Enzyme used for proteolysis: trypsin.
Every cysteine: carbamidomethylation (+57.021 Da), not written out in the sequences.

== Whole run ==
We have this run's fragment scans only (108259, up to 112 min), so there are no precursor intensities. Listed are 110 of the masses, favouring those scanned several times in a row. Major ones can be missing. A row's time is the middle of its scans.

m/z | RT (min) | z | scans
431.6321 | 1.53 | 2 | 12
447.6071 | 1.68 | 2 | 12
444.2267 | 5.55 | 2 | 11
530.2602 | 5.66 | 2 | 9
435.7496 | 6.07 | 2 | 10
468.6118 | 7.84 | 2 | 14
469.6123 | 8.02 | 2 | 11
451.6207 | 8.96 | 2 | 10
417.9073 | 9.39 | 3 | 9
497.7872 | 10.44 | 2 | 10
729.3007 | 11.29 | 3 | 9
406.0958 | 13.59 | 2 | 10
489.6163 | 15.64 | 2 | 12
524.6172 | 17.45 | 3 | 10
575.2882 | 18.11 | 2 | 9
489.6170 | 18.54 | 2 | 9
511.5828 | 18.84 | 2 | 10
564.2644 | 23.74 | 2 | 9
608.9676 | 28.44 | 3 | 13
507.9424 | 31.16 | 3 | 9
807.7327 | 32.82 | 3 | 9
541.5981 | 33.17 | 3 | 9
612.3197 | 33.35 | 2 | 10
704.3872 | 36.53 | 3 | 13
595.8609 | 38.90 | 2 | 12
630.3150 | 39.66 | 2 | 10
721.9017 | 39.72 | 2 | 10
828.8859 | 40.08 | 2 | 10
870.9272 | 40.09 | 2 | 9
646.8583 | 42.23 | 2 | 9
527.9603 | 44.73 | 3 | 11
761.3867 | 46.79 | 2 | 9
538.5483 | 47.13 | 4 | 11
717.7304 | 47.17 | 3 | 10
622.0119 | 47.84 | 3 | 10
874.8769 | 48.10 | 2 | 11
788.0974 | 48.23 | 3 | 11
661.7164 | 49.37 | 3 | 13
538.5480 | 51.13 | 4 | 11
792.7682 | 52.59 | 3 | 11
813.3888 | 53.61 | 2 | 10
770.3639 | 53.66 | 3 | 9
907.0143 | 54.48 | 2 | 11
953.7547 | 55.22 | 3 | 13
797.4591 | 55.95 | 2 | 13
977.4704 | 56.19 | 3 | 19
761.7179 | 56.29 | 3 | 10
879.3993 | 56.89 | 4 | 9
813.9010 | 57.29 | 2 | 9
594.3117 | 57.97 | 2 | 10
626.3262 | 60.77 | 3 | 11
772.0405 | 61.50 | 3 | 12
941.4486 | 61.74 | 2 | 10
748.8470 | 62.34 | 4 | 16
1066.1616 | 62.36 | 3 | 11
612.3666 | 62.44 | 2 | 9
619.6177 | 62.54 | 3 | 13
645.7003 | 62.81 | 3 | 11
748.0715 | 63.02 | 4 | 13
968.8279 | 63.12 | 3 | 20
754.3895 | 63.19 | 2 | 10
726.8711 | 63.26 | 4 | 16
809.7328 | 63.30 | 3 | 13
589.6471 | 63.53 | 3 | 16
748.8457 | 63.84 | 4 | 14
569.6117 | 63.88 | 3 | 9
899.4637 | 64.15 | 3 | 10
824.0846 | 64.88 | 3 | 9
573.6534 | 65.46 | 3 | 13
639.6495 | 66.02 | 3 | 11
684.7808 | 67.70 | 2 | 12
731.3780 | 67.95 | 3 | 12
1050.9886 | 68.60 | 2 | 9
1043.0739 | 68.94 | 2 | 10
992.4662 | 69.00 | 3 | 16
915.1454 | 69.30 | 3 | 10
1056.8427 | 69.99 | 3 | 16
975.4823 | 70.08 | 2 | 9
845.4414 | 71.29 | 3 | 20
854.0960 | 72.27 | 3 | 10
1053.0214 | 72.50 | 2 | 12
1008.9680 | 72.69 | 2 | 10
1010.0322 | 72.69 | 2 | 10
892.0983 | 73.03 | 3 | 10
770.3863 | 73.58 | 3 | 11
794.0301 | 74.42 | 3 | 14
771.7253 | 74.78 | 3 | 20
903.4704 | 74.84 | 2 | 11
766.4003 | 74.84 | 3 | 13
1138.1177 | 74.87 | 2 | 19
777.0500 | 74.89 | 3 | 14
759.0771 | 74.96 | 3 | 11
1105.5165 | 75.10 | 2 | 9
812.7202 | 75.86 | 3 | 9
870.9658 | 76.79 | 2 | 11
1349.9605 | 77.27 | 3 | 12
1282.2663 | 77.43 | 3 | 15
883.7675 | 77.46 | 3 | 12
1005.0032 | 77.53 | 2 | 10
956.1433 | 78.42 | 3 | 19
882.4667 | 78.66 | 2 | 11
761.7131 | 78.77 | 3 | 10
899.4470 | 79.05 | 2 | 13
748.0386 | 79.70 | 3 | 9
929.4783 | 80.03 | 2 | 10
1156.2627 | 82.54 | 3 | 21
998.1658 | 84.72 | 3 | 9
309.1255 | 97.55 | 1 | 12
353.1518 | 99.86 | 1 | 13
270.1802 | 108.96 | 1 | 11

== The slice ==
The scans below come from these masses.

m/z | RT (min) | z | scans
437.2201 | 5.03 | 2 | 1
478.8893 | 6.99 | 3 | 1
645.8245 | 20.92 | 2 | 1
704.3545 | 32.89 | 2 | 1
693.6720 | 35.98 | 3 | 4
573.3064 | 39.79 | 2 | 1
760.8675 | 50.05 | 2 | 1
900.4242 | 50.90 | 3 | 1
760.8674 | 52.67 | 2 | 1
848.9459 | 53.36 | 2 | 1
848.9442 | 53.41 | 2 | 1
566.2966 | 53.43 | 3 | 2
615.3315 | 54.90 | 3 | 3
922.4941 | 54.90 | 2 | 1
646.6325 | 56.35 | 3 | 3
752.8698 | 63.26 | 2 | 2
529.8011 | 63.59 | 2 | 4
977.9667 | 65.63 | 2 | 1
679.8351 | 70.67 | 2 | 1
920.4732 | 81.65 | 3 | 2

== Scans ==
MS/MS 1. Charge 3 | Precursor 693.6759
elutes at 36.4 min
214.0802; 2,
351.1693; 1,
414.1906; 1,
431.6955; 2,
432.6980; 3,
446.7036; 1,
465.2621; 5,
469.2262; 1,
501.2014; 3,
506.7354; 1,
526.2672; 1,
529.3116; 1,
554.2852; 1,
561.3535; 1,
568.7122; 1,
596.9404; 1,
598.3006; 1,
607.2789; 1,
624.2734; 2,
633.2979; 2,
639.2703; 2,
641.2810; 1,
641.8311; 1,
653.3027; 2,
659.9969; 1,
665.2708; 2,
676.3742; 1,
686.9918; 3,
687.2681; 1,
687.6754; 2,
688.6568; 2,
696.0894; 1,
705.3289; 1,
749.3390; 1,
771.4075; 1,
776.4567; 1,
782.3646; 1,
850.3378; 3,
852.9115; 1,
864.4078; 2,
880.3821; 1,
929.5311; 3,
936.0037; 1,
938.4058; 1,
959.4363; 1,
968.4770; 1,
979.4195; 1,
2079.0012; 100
Peaks accounted for:
mz,ion
561.3535,y5
676.3742,y6 +D
929.5311,y9 +PGV
465.2621,y9 2+
529.3116,y10 2+ +K
501.2014,b4
850.3378,b6 +YW
624.2734,b10 2+
687.6754,precursor-H2O 3+
2079.0012,precursor
Top hit: RNDDYWGDKPGVDTVTIK [highly likely]

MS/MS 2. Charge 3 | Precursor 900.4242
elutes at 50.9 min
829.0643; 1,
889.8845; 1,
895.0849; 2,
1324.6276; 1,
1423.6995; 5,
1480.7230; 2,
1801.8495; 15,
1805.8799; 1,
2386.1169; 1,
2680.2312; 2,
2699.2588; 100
Peaks accounted for:
mz,ion
1324.6276,b12
1423.6995,b13 +V
1480.7230,b14 +G
1805.8799,b17 +PEV
2699.2588,precursor
Top hit: DASEVEDHKITVVGPEVDDMELGSK [about even]

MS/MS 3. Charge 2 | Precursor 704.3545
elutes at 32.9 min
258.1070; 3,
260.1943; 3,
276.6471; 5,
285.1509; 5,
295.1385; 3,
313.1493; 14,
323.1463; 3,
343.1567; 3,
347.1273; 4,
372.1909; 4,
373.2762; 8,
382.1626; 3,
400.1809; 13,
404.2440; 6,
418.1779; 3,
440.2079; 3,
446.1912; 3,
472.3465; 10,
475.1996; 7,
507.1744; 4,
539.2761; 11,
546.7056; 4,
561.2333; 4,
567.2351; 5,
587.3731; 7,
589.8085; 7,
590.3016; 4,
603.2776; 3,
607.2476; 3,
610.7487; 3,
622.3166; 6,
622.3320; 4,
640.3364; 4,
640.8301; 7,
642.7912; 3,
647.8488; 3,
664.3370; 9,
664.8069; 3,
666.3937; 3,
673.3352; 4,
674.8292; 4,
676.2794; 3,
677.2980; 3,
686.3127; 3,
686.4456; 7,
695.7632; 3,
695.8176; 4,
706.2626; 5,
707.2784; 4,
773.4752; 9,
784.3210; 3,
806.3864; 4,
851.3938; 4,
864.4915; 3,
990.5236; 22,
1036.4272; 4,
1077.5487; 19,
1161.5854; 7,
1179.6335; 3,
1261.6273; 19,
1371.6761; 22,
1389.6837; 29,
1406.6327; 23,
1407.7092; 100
Peaks accounted for: none
Top hit: no reliable match

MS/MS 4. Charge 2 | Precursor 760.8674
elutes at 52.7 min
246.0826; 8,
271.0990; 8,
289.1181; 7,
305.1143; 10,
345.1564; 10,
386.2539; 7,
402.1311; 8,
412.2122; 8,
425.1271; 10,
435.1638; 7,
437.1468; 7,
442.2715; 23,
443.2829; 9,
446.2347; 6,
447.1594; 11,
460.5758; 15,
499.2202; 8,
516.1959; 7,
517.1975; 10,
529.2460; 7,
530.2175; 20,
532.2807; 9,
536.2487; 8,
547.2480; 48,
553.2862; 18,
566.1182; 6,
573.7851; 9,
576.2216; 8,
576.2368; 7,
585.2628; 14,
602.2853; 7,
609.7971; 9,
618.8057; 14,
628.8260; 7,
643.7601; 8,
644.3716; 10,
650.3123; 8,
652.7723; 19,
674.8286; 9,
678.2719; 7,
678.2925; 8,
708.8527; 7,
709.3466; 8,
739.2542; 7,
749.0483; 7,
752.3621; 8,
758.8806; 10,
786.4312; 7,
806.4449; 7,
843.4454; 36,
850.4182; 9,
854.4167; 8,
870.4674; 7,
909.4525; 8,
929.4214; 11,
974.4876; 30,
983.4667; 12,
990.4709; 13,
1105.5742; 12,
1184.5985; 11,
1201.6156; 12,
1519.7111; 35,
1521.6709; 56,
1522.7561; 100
Peaks accounted for:
mz,ion
442.2715,y4
786.4312,y7 +MNV
843.4454,y8 +G
974.4876,y9 +M
1201.6156,y11 +NL
674.8286,y12 2+ +M[+15.9949]
547.2480,b5
678.2925,b6 +M
1184.5985,y11-NH3
529.2460,b5-H2O
752.3621,precursor-NH3 2+
345.1564,int. MNV
Top hit: TAM[+15.9949]NLMGMNVGPLR [highly likely]

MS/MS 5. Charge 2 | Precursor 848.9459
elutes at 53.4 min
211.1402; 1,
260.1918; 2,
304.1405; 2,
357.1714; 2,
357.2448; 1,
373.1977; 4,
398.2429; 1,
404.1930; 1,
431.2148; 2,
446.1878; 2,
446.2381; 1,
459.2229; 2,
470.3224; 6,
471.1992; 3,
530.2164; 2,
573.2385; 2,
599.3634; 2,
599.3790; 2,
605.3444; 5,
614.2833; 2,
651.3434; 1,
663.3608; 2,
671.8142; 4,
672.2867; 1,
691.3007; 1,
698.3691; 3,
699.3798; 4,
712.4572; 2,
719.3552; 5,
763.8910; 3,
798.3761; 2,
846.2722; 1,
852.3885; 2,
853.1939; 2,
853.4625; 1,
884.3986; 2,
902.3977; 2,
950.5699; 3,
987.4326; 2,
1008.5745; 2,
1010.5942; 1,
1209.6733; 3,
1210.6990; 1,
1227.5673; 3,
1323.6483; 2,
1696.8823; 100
Peaks accounted for:
mz,ion
260.1918,y2 +IK
357.2448,y3 +P
599.3790,y5 +EL
712.4572,y6 +I
950.5699,y8 +HT
1209.6733,y11 +TTG
605.3444,y11 2+
698.3691,y13 2+ +AD
763.8910,y14 2+ +M
373.1977,b4
884.3986,b9
1227.5673,b12 +TIE
614.2833,b12 2+
719.3552,b14 2+ +LP
1696.8823,precursor
Top hit: GLMADTTGHTIELPIK [almost certain]

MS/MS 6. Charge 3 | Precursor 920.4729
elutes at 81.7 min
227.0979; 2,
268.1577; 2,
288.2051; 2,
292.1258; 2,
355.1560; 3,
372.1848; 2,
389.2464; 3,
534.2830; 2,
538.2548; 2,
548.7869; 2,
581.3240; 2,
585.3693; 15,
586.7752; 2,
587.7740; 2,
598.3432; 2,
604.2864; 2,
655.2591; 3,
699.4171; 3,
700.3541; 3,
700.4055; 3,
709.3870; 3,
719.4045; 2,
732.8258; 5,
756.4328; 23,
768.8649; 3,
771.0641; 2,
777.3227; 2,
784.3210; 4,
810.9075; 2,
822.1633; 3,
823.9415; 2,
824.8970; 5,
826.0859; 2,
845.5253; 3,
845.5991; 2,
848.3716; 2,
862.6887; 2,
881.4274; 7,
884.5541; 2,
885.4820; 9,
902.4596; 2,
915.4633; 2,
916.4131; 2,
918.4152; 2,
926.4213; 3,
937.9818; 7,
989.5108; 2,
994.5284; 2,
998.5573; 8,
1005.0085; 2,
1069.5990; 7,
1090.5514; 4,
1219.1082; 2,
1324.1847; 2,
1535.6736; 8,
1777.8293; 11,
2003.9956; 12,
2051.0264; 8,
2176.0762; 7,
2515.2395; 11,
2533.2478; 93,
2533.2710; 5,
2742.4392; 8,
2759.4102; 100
Peaks accounted for:
mz,ion
288.2051,y2 +IR
389.2464,y3 +T
585.3693,y5 +PV
699.4171,y6 +N
756.4328,y7 +G
885.4820,y8 +E
998.5573,y9 +L
1069.5990,y10 +A
2051.0264,y18
2533.2478,y22
581.3240,b5
709.3870,b6 +Q
881.4274,b8 +GD
937.9818,b16 2+
2003.9956,b17 +E
2515.2395,y22-H2O
2759.4102,precursor
Top hit: ILPEQQGDFEKLYEALEGNPVTIR [almost certain]

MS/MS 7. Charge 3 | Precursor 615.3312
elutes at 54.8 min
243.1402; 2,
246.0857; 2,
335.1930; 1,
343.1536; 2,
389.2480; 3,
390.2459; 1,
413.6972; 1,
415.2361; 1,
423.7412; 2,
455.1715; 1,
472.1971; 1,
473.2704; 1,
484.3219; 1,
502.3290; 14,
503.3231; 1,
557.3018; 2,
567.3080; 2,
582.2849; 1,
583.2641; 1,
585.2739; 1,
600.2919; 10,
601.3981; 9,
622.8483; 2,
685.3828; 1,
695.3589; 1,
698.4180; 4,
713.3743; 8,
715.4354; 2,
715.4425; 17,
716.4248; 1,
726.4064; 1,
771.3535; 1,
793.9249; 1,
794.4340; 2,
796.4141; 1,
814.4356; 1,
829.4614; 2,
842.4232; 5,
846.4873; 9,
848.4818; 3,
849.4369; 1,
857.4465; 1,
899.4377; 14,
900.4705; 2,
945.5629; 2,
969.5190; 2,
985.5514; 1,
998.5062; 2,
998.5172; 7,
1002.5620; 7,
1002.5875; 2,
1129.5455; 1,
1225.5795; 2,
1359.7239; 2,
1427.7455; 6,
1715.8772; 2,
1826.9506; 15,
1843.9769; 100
Peaks accounted for:
mz,ion
389.2480,y3 +NKK
502.3290,y4 +L
601.3981,y5 +V
715.4425,y6 +N
846.4873,y7 +M
423.7412,y7 2+
945.5629,y8 +V
473.2704,y8 2+
1002.5875,y9 +G
622.8483,y11 2+ +IE
1359.7239,y12 +D
793.9249,y14 2+ +NL
1715.8772,y15 +E
243.1402,b4 2+
600.2919,b5 +D
713.3743,b6 +I
842.4232,b7 +E
899.4377,b8 +G
998.5172,b9 +V
1129.5455,b10 +M
849.4369,b15 2+
484.3219,y4-H2O
698.4180,y6-NH3
829.4614,y7-NH3
415.2361,y7-NH3 2+
985.5514,y9-NH3
557.3018,y10-H2O 2+
582.2849,b5-H2O
583.2641,b5-NH3
695.3589,b6-H2O
1225.5795,b11-H2O
685.3828,a6
1843.9769,precursor
472.1971,int. ENLD
Top hit: KENLDIEGVMNVLNKK [almost certain]

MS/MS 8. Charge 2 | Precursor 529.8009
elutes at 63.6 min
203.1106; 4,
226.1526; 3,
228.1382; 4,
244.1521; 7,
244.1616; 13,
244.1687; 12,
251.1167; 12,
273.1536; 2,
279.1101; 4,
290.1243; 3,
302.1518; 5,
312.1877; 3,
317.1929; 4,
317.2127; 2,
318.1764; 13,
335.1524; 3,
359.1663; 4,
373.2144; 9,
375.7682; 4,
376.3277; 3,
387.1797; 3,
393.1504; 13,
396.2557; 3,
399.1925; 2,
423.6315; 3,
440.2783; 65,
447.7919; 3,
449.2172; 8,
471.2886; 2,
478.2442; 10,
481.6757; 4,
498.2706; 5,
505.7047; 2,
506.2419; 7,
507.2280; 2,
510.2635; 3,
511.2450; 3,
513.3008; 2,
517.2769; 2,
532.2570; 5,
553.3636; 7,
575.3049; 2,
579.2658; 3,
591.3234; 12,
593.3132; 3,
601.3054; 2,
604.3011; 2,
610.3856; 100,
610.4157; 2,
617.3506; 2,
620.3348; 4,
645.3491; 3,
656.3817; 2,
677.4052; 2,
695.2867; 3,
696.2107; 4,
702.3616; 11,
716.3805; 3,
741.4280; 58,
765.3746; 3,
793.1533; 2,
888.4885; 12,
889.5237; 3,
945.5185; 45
Peaks accounted for:
mz,ion
302.1518,y2 +PW
449.2172,y3 +F
506.2419,y4 +G
945.5185,y8
312.1877,b3 +LTP
440.2783,b4 +K
553.3636,b5 +I
610.3856,b6 +G
226.1526,int. PK
318.1764,int. IGF
396.2557,int. PKIG
Top hit: LTPKIGFPW [highly likely]

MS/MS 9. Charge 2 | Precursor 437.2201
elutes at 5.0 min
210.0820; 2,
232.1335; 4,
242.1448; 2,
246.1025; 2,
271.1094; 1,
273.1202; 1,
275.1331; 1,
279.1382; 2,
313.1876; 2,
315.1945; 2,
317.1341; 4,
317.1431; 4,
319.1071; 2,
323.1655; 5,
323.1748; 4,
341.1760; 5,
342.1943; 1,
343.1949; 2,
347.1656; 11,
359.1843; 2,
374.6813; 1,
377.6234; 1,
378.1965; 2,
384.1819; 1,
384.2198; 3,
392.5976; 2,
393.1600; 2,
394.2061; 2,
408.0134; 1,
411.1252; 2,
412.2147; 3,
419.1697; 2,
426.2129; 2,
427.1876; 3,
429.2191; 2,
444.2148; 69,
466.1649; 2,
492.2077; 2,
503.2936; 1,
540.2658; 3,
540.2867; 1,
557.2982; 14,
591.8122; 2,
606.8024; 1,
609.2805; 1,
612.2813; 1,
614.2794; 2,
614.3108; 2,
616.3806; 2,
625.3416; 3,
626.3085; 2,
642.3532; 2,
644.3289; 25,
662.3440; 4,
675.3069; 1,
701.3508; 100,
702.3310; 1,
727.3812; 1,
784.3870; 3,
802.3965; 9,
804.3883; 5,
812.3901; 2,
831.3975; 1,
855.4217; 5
Peaks accounted for:
mz,ion
347.1656,y3 +DGR
444.2148,y4 +P
557.2982,y5 +L
644.3289,y6 +S
701.3508,y7 +G
802.3965,y8 +T
317.1431,b4
427.1876,y4-NH3
784.3870,y8-H2O
412.2147,b5-H2O
Top hit: ATGSLPDGR [almost certain]

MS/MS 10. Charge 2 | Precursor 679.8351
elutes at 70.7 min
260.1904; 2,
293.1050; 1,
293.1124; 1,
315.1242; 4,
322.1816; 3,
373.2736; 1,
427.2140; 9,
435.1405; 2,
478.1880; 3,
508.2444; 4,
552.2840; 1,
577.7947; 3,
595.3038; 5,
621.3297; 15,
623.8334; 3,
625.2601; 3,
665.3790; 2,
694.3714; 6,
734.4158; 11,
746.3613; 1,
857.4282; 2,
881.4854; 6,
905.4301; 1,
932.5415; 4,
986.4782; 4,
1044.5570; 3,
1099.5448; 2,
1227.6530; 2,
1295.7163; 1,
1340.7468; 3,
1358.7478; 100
Peaks accounted for:
mz,ion
322.1816,y2 +FR
508.2444,y4 +AD
621.3297,y5 +L
734.4158,y6 +I
881.4854,y7 +F
1044.5570,y8 +Y
315.1242,b3 +ADQ
478.1880,b4 +Y
625.2601,b5 +F
577.7947,y9-H2O 2+
905.4301,b8-NH3
Top hit: ADQYFILADFR [almost certain]

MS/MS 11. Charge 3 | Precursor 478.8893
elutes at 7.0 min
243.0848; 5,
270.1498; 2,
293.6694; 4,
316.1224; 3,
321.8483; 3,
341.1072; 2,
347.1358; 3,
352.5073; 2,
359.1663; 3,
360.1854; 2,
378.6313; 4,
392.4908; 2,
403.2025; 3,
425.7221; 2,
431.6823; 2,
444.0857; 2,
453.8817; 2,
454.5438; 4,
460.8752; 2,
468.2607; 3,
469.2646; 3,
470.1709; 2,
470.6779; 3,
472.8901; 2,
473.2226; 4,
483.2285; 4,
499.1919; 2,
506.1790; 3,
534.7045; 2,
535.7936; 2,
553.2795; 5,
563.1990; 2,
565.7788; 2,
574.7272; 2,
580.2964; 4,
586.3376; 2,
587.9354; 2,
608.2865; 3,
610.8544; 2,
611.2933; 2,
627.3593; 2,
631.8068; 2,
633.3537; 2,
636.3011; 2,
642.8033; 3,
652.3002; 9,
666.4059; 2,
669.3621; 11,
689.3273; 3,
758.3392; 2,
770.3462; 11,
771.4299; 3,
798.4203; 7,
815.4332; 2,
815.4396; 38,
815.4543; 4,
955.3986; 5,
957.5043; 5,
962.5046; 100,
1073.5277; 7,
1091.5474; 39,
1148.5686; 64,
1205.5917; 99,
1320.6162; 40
Peaks accounted for:
mz,ion
586.3376,y5
293.6694,y5 2+
815.4396,y8 +GAT
962.5046,y9 +F
1091.5474,y10 +E
1148.5686,y11 +G
1205.5917,y12 +G
1320.6162,y13 +D
689.3273,y14 2+ +G
468.2607,y4-NH3
669.3621,y6-H2O
798.4203,y8-NH3
1073.5277,y10-H2O
565.7788,y11-H2O 2+
652.3002,y13-NH3 2+
472.8901,precursor-H2O 3+
473.2226,precursor-NH3 3+
Top hit: GGDGGEFGATTGRPR [almost certain]

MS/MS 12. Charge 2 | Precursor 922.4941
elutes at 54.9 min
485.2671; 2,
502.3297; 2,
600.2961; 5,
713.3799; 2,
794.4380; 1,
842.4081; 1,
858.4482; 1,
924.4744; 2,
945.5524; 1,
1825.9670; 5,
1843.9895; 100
Same neutral mass as scan 7, at another charge and at about the same time. The peaks in common include scan 7's b5, b6, y4 and y8.
Peaks accounted for:
mz,ion
502.3297,y4
945.5524,y8
858.4482,y15 2+
485.2671,b4
600.2961,b5 +D
713.3799,b6 +I
1843.9895,precursor
Top hit: KENLDIEGVMNVLNKK [highly likely]

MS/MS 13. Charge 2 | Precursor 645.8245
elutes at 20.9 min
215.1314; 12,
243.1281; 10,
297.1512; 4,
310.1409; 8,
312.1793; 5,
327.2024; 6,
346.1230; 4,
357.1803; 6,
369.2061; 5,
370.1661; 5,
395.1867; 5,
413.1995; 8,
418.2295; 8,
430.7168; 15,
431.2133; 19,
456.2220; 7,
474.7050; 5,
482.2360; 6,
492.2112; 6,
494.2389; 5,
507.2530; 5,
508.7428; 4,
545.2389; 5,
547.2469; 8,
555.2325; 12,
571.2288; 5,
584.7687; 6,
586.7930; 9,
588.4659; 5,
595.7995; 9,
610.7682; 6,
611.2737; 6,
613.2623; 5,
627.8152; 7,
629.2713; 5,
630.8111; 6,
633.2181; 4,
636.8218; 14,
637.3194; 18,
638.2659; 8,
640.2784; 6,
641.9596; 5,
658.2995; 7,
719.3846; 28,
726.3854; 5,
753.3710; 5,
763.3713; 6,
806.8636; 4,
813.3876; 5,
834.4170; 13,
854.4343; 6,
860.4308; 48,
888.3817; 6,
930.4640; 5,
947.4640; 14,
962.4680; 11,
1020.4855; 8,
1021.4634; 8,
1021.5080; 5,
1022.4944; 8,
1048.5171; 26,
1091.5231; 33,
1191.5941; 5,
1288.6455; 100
Peaks accounted for:
mz,ion
418.2295,y4
719.3846,y7 +SIT
834.4170,y8 +D
482.2360,y9 2+ +E
1020.4855,y10 +G
1091.5231,y11 +A
595.7995,y12 2+ +V
327.2024,b4
658.2995,b7 +EDS
586.7930,y12-H2O 2+
753.3710,b8-H2O
854.4343,b9-H2O
636.8218,precursor-NH3 2+
637.3194,precursor-NH3 2+ isotope
Top hit: VVAGEDSITVDGK isolated at M+1 [almost certain]

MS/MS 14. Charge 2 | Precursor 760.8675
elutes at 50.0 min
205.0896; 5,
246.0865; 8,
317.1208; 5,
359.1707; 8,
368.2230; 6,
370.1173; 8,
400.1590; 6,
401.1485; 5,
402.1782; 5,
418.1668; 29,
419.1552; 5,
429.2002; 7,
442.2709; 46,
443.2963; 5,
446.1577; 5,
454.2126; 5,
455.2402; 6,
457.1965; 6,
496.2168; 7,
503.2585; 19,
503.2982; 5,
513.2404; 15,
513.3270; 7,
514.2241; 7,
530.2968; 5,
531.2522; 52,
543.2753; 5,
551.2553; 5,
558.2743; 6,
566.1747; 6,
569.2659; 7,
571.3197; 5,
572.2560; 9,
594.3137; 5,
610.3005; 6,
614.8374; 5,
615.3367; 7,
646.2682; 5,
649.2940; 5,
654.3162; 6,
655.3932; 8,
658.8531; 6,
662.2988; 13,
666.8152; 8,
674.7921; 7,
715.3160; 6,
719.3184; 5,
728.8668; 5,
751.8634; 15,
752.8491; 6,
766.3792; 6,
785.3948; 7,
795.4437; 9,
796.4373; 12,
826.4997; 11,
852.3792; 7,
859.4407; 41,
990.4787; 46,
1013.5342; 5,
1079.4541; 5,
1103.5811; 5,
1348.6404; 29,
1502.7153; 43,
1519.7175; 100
Peaks accounted for:
mz,ion
442.2709,y4
655.3932,y6 +NV
859.4407,y8 +GM[+15.9949]
990.4787,y9 +M
1103.5811,y10 +L
1348.6404,y12 +MN
418.1668,b4
531.2522,b5 +L
662.2988,b6 +M
719.3184,b7 +G
1079.4541,b10 +M[+15.9949]NV
368.2230,y3-NH3
785.3948,y7-NH3
795.4437,y8-CH4SO
400.1590,b4-H2O
401.1485,b4-NH3
513.2404,b5-H2O
514.2241,b5-NH3
503.2585,a5
728.8668,precursor-CH4SO 2+
751.8634,precursor-H2O 2+
359.1707,int. MNL
Top hit: TAMNLMGM[+15.9949]NVGPLR [almost certain]

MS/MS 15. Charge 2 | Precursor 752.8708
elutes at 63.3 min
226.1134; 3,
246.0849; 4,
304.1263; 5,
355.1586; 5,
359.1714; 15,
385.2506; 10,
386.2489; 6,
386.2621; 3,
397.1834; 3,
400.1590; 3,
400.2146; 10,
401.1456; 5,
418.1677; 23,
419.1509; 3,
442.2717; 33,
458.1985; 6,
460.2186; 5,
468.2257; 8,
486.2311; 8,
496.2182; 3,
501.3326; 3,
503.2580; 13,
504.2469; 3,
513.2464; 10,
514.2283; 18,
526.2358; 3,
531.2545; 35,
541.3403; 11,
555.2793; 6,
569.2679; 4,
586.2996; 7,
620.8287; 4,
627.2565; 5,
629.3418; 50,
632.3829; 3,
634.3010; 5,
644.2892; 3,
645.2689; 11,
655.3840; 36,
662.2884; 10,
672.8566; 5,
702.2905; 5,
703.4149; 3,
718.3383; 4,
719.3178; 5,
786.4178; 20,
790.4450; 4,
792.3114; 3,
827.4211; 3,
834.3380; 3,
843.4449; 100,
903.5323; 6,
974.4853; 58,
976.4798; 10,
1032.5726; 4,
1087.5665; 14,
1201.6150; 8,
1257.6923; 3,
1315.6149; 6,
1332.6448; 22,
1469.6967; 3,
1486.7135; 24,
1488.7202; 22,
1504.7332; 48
Against scan 4, the neutral mass is about 15.99 Da lighter. The peaks in common include scan 4's y4, y7, y8, y9 and y11. Shifted by that mass: that scan's b5 to 531.2545, b6 to 662.2884.
Peaks accounted for:
mz,ion
385.2506,y3 +PLR
442.2717,y4 +G
541.3403,y5 +V
655.3840,y6 +N
786.4178,y7 +M
843.4449,y8 +G
974.4853,y9 +M
1087.5665,y10 +L
1201.6150,y11 +N
1332.6448,y12 +M
304.1263,b3 +TAM
418.1677,b4 +N
531.2545,b5 +L
662.2884,b6 +M
719.3178,b7 +G
1315.6149,y12-NH3
400.1590,b4-H2O
401.1456,b4-NH3
513.2464,b5-H2O
514.2283,b5-NH3
644.2892,b6-H2O
645.2689,b6-NH3
702.2905,b7-NH3
503.2580,a5
634.3010,a6
1504.7332,precursor
359.1714,int. MNL
Top hit: TAMNLMGMNVGPLR [almost certain]

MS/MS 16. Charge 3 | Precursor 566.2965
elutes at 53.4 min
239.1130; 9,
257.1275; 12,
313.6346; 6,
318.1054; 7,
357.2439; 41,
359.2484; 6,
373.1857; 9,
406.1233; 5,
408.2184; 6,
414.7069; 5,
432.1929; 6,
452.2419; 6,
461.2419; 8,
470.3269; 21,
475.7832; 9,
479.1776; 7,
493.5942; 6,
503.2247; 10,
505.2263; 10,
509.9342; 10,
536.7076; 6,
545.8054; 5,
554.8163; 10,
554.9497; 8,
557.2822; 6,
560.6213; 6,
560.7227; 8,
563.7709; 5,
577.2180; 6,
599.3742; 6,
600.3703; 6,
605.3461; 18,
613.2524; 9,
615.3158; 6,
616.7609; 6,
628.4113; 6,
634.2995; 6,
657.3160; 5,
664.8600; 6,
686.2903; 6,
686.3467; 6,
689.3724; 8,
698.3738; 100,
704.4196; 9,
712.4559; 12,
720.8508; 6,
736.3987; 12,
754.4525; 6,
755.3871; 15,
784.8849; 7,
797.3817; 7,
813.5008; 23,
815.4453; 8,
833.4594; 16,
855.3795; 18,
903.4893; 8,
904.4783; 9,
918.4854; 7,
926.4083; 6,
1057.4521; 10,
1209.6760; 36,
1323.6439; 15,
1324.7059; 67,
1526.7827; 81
The same neutral mass as scan 5, in a different charge state and at about the same time. Shared peaks include that scan's y3, y5, y6, y11, y11 2+ and y13 2+.
Peaks accounted for:
mz,ion
357.2439,y3 +PIK
470.3269,y4 +L
599.3742,y5 +E
712.4559,y6 +I
813.5008,y7 +T
475.7832,y8 2+ +H
554.8163,y10 2+ +TG
1209.6760,y11 +T
605.3461,y11 2+
1324.7059,y12 +D
698.3738,y13 2+ +A
1526.7827,y14 +M
373.1857,b4
545.8054,y10-H2O 2+
689.3724,y13-H2O 2+
755.3871,y14-NH3 2+
560.6213,precursor-NH3 3+
239.1130,int. HT
Top hit: GLMADTTGHTIELPIK [almost certain]

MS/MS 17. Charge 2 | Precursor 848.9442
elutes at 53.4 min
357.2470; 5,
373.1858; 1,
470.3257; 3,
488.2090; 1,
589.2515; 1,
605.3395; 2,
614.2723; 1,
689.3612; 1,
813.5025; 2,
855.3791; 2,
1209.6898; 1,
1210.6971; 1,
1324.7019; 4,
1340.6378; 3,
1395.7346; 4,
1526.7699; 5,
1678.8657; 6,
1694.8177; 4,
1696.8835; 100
Same precursor as scan 5 and at about the same time. The peaks in common include that scan's b12 2+, y3, y11 and y11 2+.
Peaks accounted for:
mz,ion
357.2470,y3 +PIK
470.3257,y4 +L
813.5025,y7 +TIE
1209.6898,y11
605.3395,y11 2+
1324.7019,y12 +D
1395.7346,y13 +A
1526.7699,y14 +M
373.1858,b4
488.2090,b5 +D
589.2515,b6 +T
614.2723,b12 2+
1340.6378,b13 +L
689.3612,y13-H2O 2+
1696.8835,precursor
1210.6971,y11 isotope
Top hit: GLMADTTGHTIELPIK [highly likely]

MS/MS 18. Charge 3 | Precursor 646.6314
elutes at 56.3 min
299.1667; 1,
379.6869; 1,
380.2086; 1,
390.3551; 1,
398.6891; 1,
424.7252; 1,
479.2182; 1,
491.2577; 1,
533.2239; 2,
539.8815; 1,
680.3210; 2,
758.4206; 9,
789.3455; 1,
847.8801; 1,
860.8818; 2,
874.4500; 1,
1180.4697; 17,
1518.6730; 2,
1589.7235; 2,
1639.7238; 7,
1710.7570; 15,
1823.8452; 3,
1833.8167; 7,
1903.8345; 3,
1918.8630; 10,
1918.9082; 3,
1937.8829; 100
Peaks accounted for: none
Top hit: unidentified

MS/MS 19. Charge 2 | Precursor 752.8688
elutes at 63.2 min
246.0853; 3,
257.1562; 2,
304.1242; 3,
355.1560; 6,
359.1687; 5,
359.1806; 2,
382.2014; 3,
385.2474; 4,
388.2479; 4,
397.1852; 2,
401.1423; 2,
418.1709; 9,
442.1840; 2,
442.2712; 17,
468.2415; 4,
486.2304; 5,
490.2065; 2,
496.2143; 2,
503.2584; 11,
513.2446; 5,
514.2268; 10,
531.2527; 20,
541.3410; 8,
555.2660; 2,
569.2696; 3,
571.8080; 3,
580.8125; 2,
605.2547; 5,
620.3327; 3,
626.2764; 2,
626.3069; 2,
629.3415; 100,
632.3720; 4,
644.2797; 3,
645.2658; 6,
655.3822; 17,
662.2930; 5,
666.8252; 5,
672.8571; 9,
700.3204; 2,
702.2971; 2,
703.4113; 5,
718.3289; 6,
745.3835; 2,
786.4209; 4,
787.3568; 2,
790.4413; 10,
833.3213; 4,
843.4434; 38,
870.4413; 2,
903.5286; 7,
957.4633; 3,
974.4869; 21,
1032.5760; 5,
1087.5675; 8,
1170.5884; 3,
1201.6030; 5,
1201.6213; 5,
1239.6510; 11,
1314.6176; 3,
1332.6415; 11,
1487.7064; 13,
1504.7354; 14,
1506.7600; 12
The same precursor as scan 15 and at about the same time. The peaks in common include scan 15's y5, y6, y7, y8, y9, y10, y11 and y12.
Peaks accounted for:
mz,ion
385.2474,y3 +PLR
442.2712,y4 +G
541.3410,y5 +V
655.3822,y6 +N
786.4209,y7 +M
843.4434,y8 +G
974.4869,y9 +M
1087.5675,y10 +L
1201.6030,y11 +N
1332.6415,y12 +M
666.8252,y12 2+
418.1709,b4
531.2527,b5 +L
662.2930,b6 +M
957.4633,y9-NH3
401.1423,b4-NH3
513.2446,b5-H2O
514.2268,b5-NH3
644.2797,b6-H2O
645.2658,b6-NH3
702.2971,b7-NH3
833.3213,b8-NH3
503.2584,a5
1504.7354,precursor
359.1687,int. MNL
490.2065,int. MNLM
Top hit: TAMNLMGMNVGPLR [almost certain]

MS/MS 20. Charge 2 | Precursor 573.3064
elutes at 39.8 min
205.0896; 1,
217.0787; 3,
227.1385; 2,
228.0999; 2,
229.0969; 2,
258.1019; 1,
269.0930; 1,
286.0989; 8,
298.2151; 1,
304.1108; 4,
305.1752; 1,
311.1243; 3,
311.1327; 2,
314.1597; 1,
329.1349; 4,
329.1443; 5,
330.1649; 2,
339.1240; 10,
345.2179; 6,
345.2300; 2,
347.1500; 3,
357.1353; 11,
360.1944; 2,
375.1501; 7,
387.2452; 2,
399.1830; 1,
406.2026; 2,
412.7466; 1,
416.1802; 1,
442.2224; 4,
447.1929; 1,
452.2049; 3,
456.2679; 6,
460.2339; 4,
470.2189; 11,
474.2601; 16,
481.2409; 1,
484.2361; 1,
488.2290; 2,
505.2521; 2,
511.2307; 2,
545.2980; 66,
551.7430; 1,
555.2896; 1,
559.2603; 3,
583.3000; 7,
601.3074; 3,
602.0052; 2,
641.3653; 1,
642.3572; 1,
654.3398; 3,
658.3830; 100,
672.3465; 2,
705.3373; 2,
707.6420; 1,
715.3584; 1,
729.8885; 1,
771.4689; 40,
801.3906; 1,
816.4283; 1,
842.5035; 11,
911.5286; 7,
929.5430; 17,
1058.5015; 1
Peaks accounted for:
mz,ion
345.2300,y3 +IGR
474.2601,y4 +E
545.2980,y5 +A
658.3830,y6 +L
771.4689,y7 +I
842.5035,y8 +A
929.5430,y9 +S
217.0787,b2 +ES
304.1108,b3 +S
375.1501,b4 +A
488.2290,b5 +I
601.3074,b6 +L
672.3465,b7 +A
801.3906,b8 +E
641.3653,y6-NH3
412.7466,y8-H2O 2+
911.5286,y9-H2O
456.2679,y9-H2O 2+
286.0989,b3-H2O
357.1353,b4-H2O
470.2189,b5-H2O
583.3000,b6-H2O
654.3398,b7-H2O
347.1500,a4
460.2339,a5
Top hit: ESSAILAEIGR [almost certain]

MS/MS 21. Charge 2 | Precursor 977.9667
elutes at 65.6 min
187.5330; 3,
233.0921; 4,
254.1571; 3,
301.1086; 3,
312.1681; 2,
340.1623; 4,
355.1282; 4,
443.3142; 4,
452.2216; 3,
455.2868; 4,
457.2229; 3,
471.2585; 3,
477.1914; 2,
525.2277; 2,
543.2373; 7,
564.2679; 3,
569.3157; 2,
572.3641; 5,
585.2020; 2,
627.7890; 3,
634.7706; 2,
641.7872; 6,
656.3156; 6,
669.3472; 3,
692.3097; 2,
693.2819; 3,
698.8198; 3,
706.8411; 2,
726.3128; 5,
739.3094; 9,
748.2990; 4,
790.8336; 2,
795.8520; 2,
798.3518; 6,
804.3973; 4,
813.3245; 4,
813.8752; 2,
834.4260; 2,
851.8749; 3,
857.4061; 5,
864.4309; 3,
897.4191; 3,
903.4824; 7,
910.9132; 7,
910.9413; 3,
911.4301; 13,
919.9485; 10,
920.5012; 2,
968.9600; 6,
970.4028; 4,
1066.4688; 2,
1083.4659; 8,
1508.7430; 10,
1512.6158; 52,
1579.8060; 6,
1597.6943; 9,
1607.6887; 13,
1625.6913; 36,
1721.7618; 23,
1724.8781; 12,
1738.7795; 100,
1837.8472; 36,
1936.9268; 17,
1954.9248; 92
Peaks accounted for:
mz,ion
572.3641,y5
1724.8781,y15
726.3128,b6
1083.4659,b9 +DEI
1512.6158,b13
1625.6913,b14 +L
1738.7795,b15 +L
1837.8472,b16 +V
748.2990,b13-NH3 2+
1607.6887,b14-H2O
1721.7618,b15-NH3
910.9132,b16-NH3 2+
1597.6943,a14
968.9600,precursor-H2O 2+
1954.9248,precursor
455.2868,int. ELLV
Top hit: DDPRNQDEIGENELLVV [almost certain]

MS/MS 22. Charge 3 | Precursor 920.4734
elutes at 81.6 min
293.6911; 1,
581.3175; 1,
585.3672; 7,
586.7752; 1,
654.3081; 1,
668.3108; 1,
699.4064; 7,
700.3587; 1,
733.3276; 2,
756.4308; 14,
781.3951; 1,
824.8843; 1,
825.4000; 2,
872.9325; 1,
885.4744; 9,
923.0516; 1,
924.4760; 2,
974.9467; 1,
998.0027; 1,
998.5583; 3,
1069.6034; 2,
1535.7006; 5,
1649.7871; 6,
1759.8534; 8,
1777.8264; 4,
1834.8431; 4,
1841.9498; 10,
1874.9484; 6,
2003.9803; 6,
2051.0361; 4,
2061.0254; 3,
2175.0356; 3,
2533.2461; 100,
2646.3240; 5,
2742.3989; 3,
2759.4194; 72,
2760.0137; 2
Same precursor as scan 6 and at about the same time. The peaks in common include that scan's y5, y6, y7, y8, y9, y10, y18 and y22.
Peaks accounted for:
mz,ion
585.3672,y5
699.4064,y6 +N
756.4308,y7 +G
885.4744,y8 +E
998.5583,y9 +L
1069.6034,y10 +A
2051.0361,y18
2533.2461,y22
2646.3240,y23 +L
781.3951,b13 2+
1874.9484,b16 +EAL
2003.9803,b17 +E
2061.0254,b18 +G
2175.0356,b19 +N
872.9325,b15-NH3 2+
2759.4194,precursor
Top hit: ILPEQQGDFEKLYEALEGNPVTIR [highly likely]

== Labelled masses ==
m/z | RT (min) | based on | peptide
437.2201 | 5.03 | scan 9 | ATGSLPDGR
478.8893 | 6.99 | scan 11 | GGDGGEFGATTGRPR
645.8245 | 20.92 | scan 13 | VVAGEDSITVDGK isolated at M+1
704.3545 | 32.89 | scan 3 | no label
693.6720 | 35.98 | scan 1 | RNDDYWGDKPGVDTVTIK
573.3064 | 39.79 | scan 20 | ESSAILAEIGR
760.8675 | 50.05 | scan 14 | TAMNLMGM[+15.9949]NVGPLR
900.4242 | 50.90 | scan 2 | DASEVEDHKITVVGPEVDDMELGSK (uncertain)
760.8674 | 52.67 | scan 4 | TAM[+15.9949]NLMGMNVGPLR
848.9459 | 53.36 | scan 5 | GLMADTTGHTIELPIK
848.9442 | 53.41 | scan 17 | GLMADTTGHTIELPIK
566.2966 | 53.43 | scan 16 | GLMADTTGHTIELPIK
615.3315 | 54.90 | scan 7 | KENLDIEGVMNVLNKK
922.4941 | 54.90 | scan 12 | KENLDIEGVMNVLNKK
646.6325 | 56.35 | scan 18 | no label
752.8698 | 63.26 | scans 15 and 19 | TAMNLMGMNVGPLR
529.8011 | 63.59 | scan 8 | LTPKIGFPW
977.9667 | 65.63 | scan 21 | DDPRNQDEIGENELLVV
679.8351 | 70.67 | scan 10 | ADQYFILADFR
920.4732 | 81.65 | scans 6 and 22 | ILPEQQGDFEKLYEALEGNPVTIR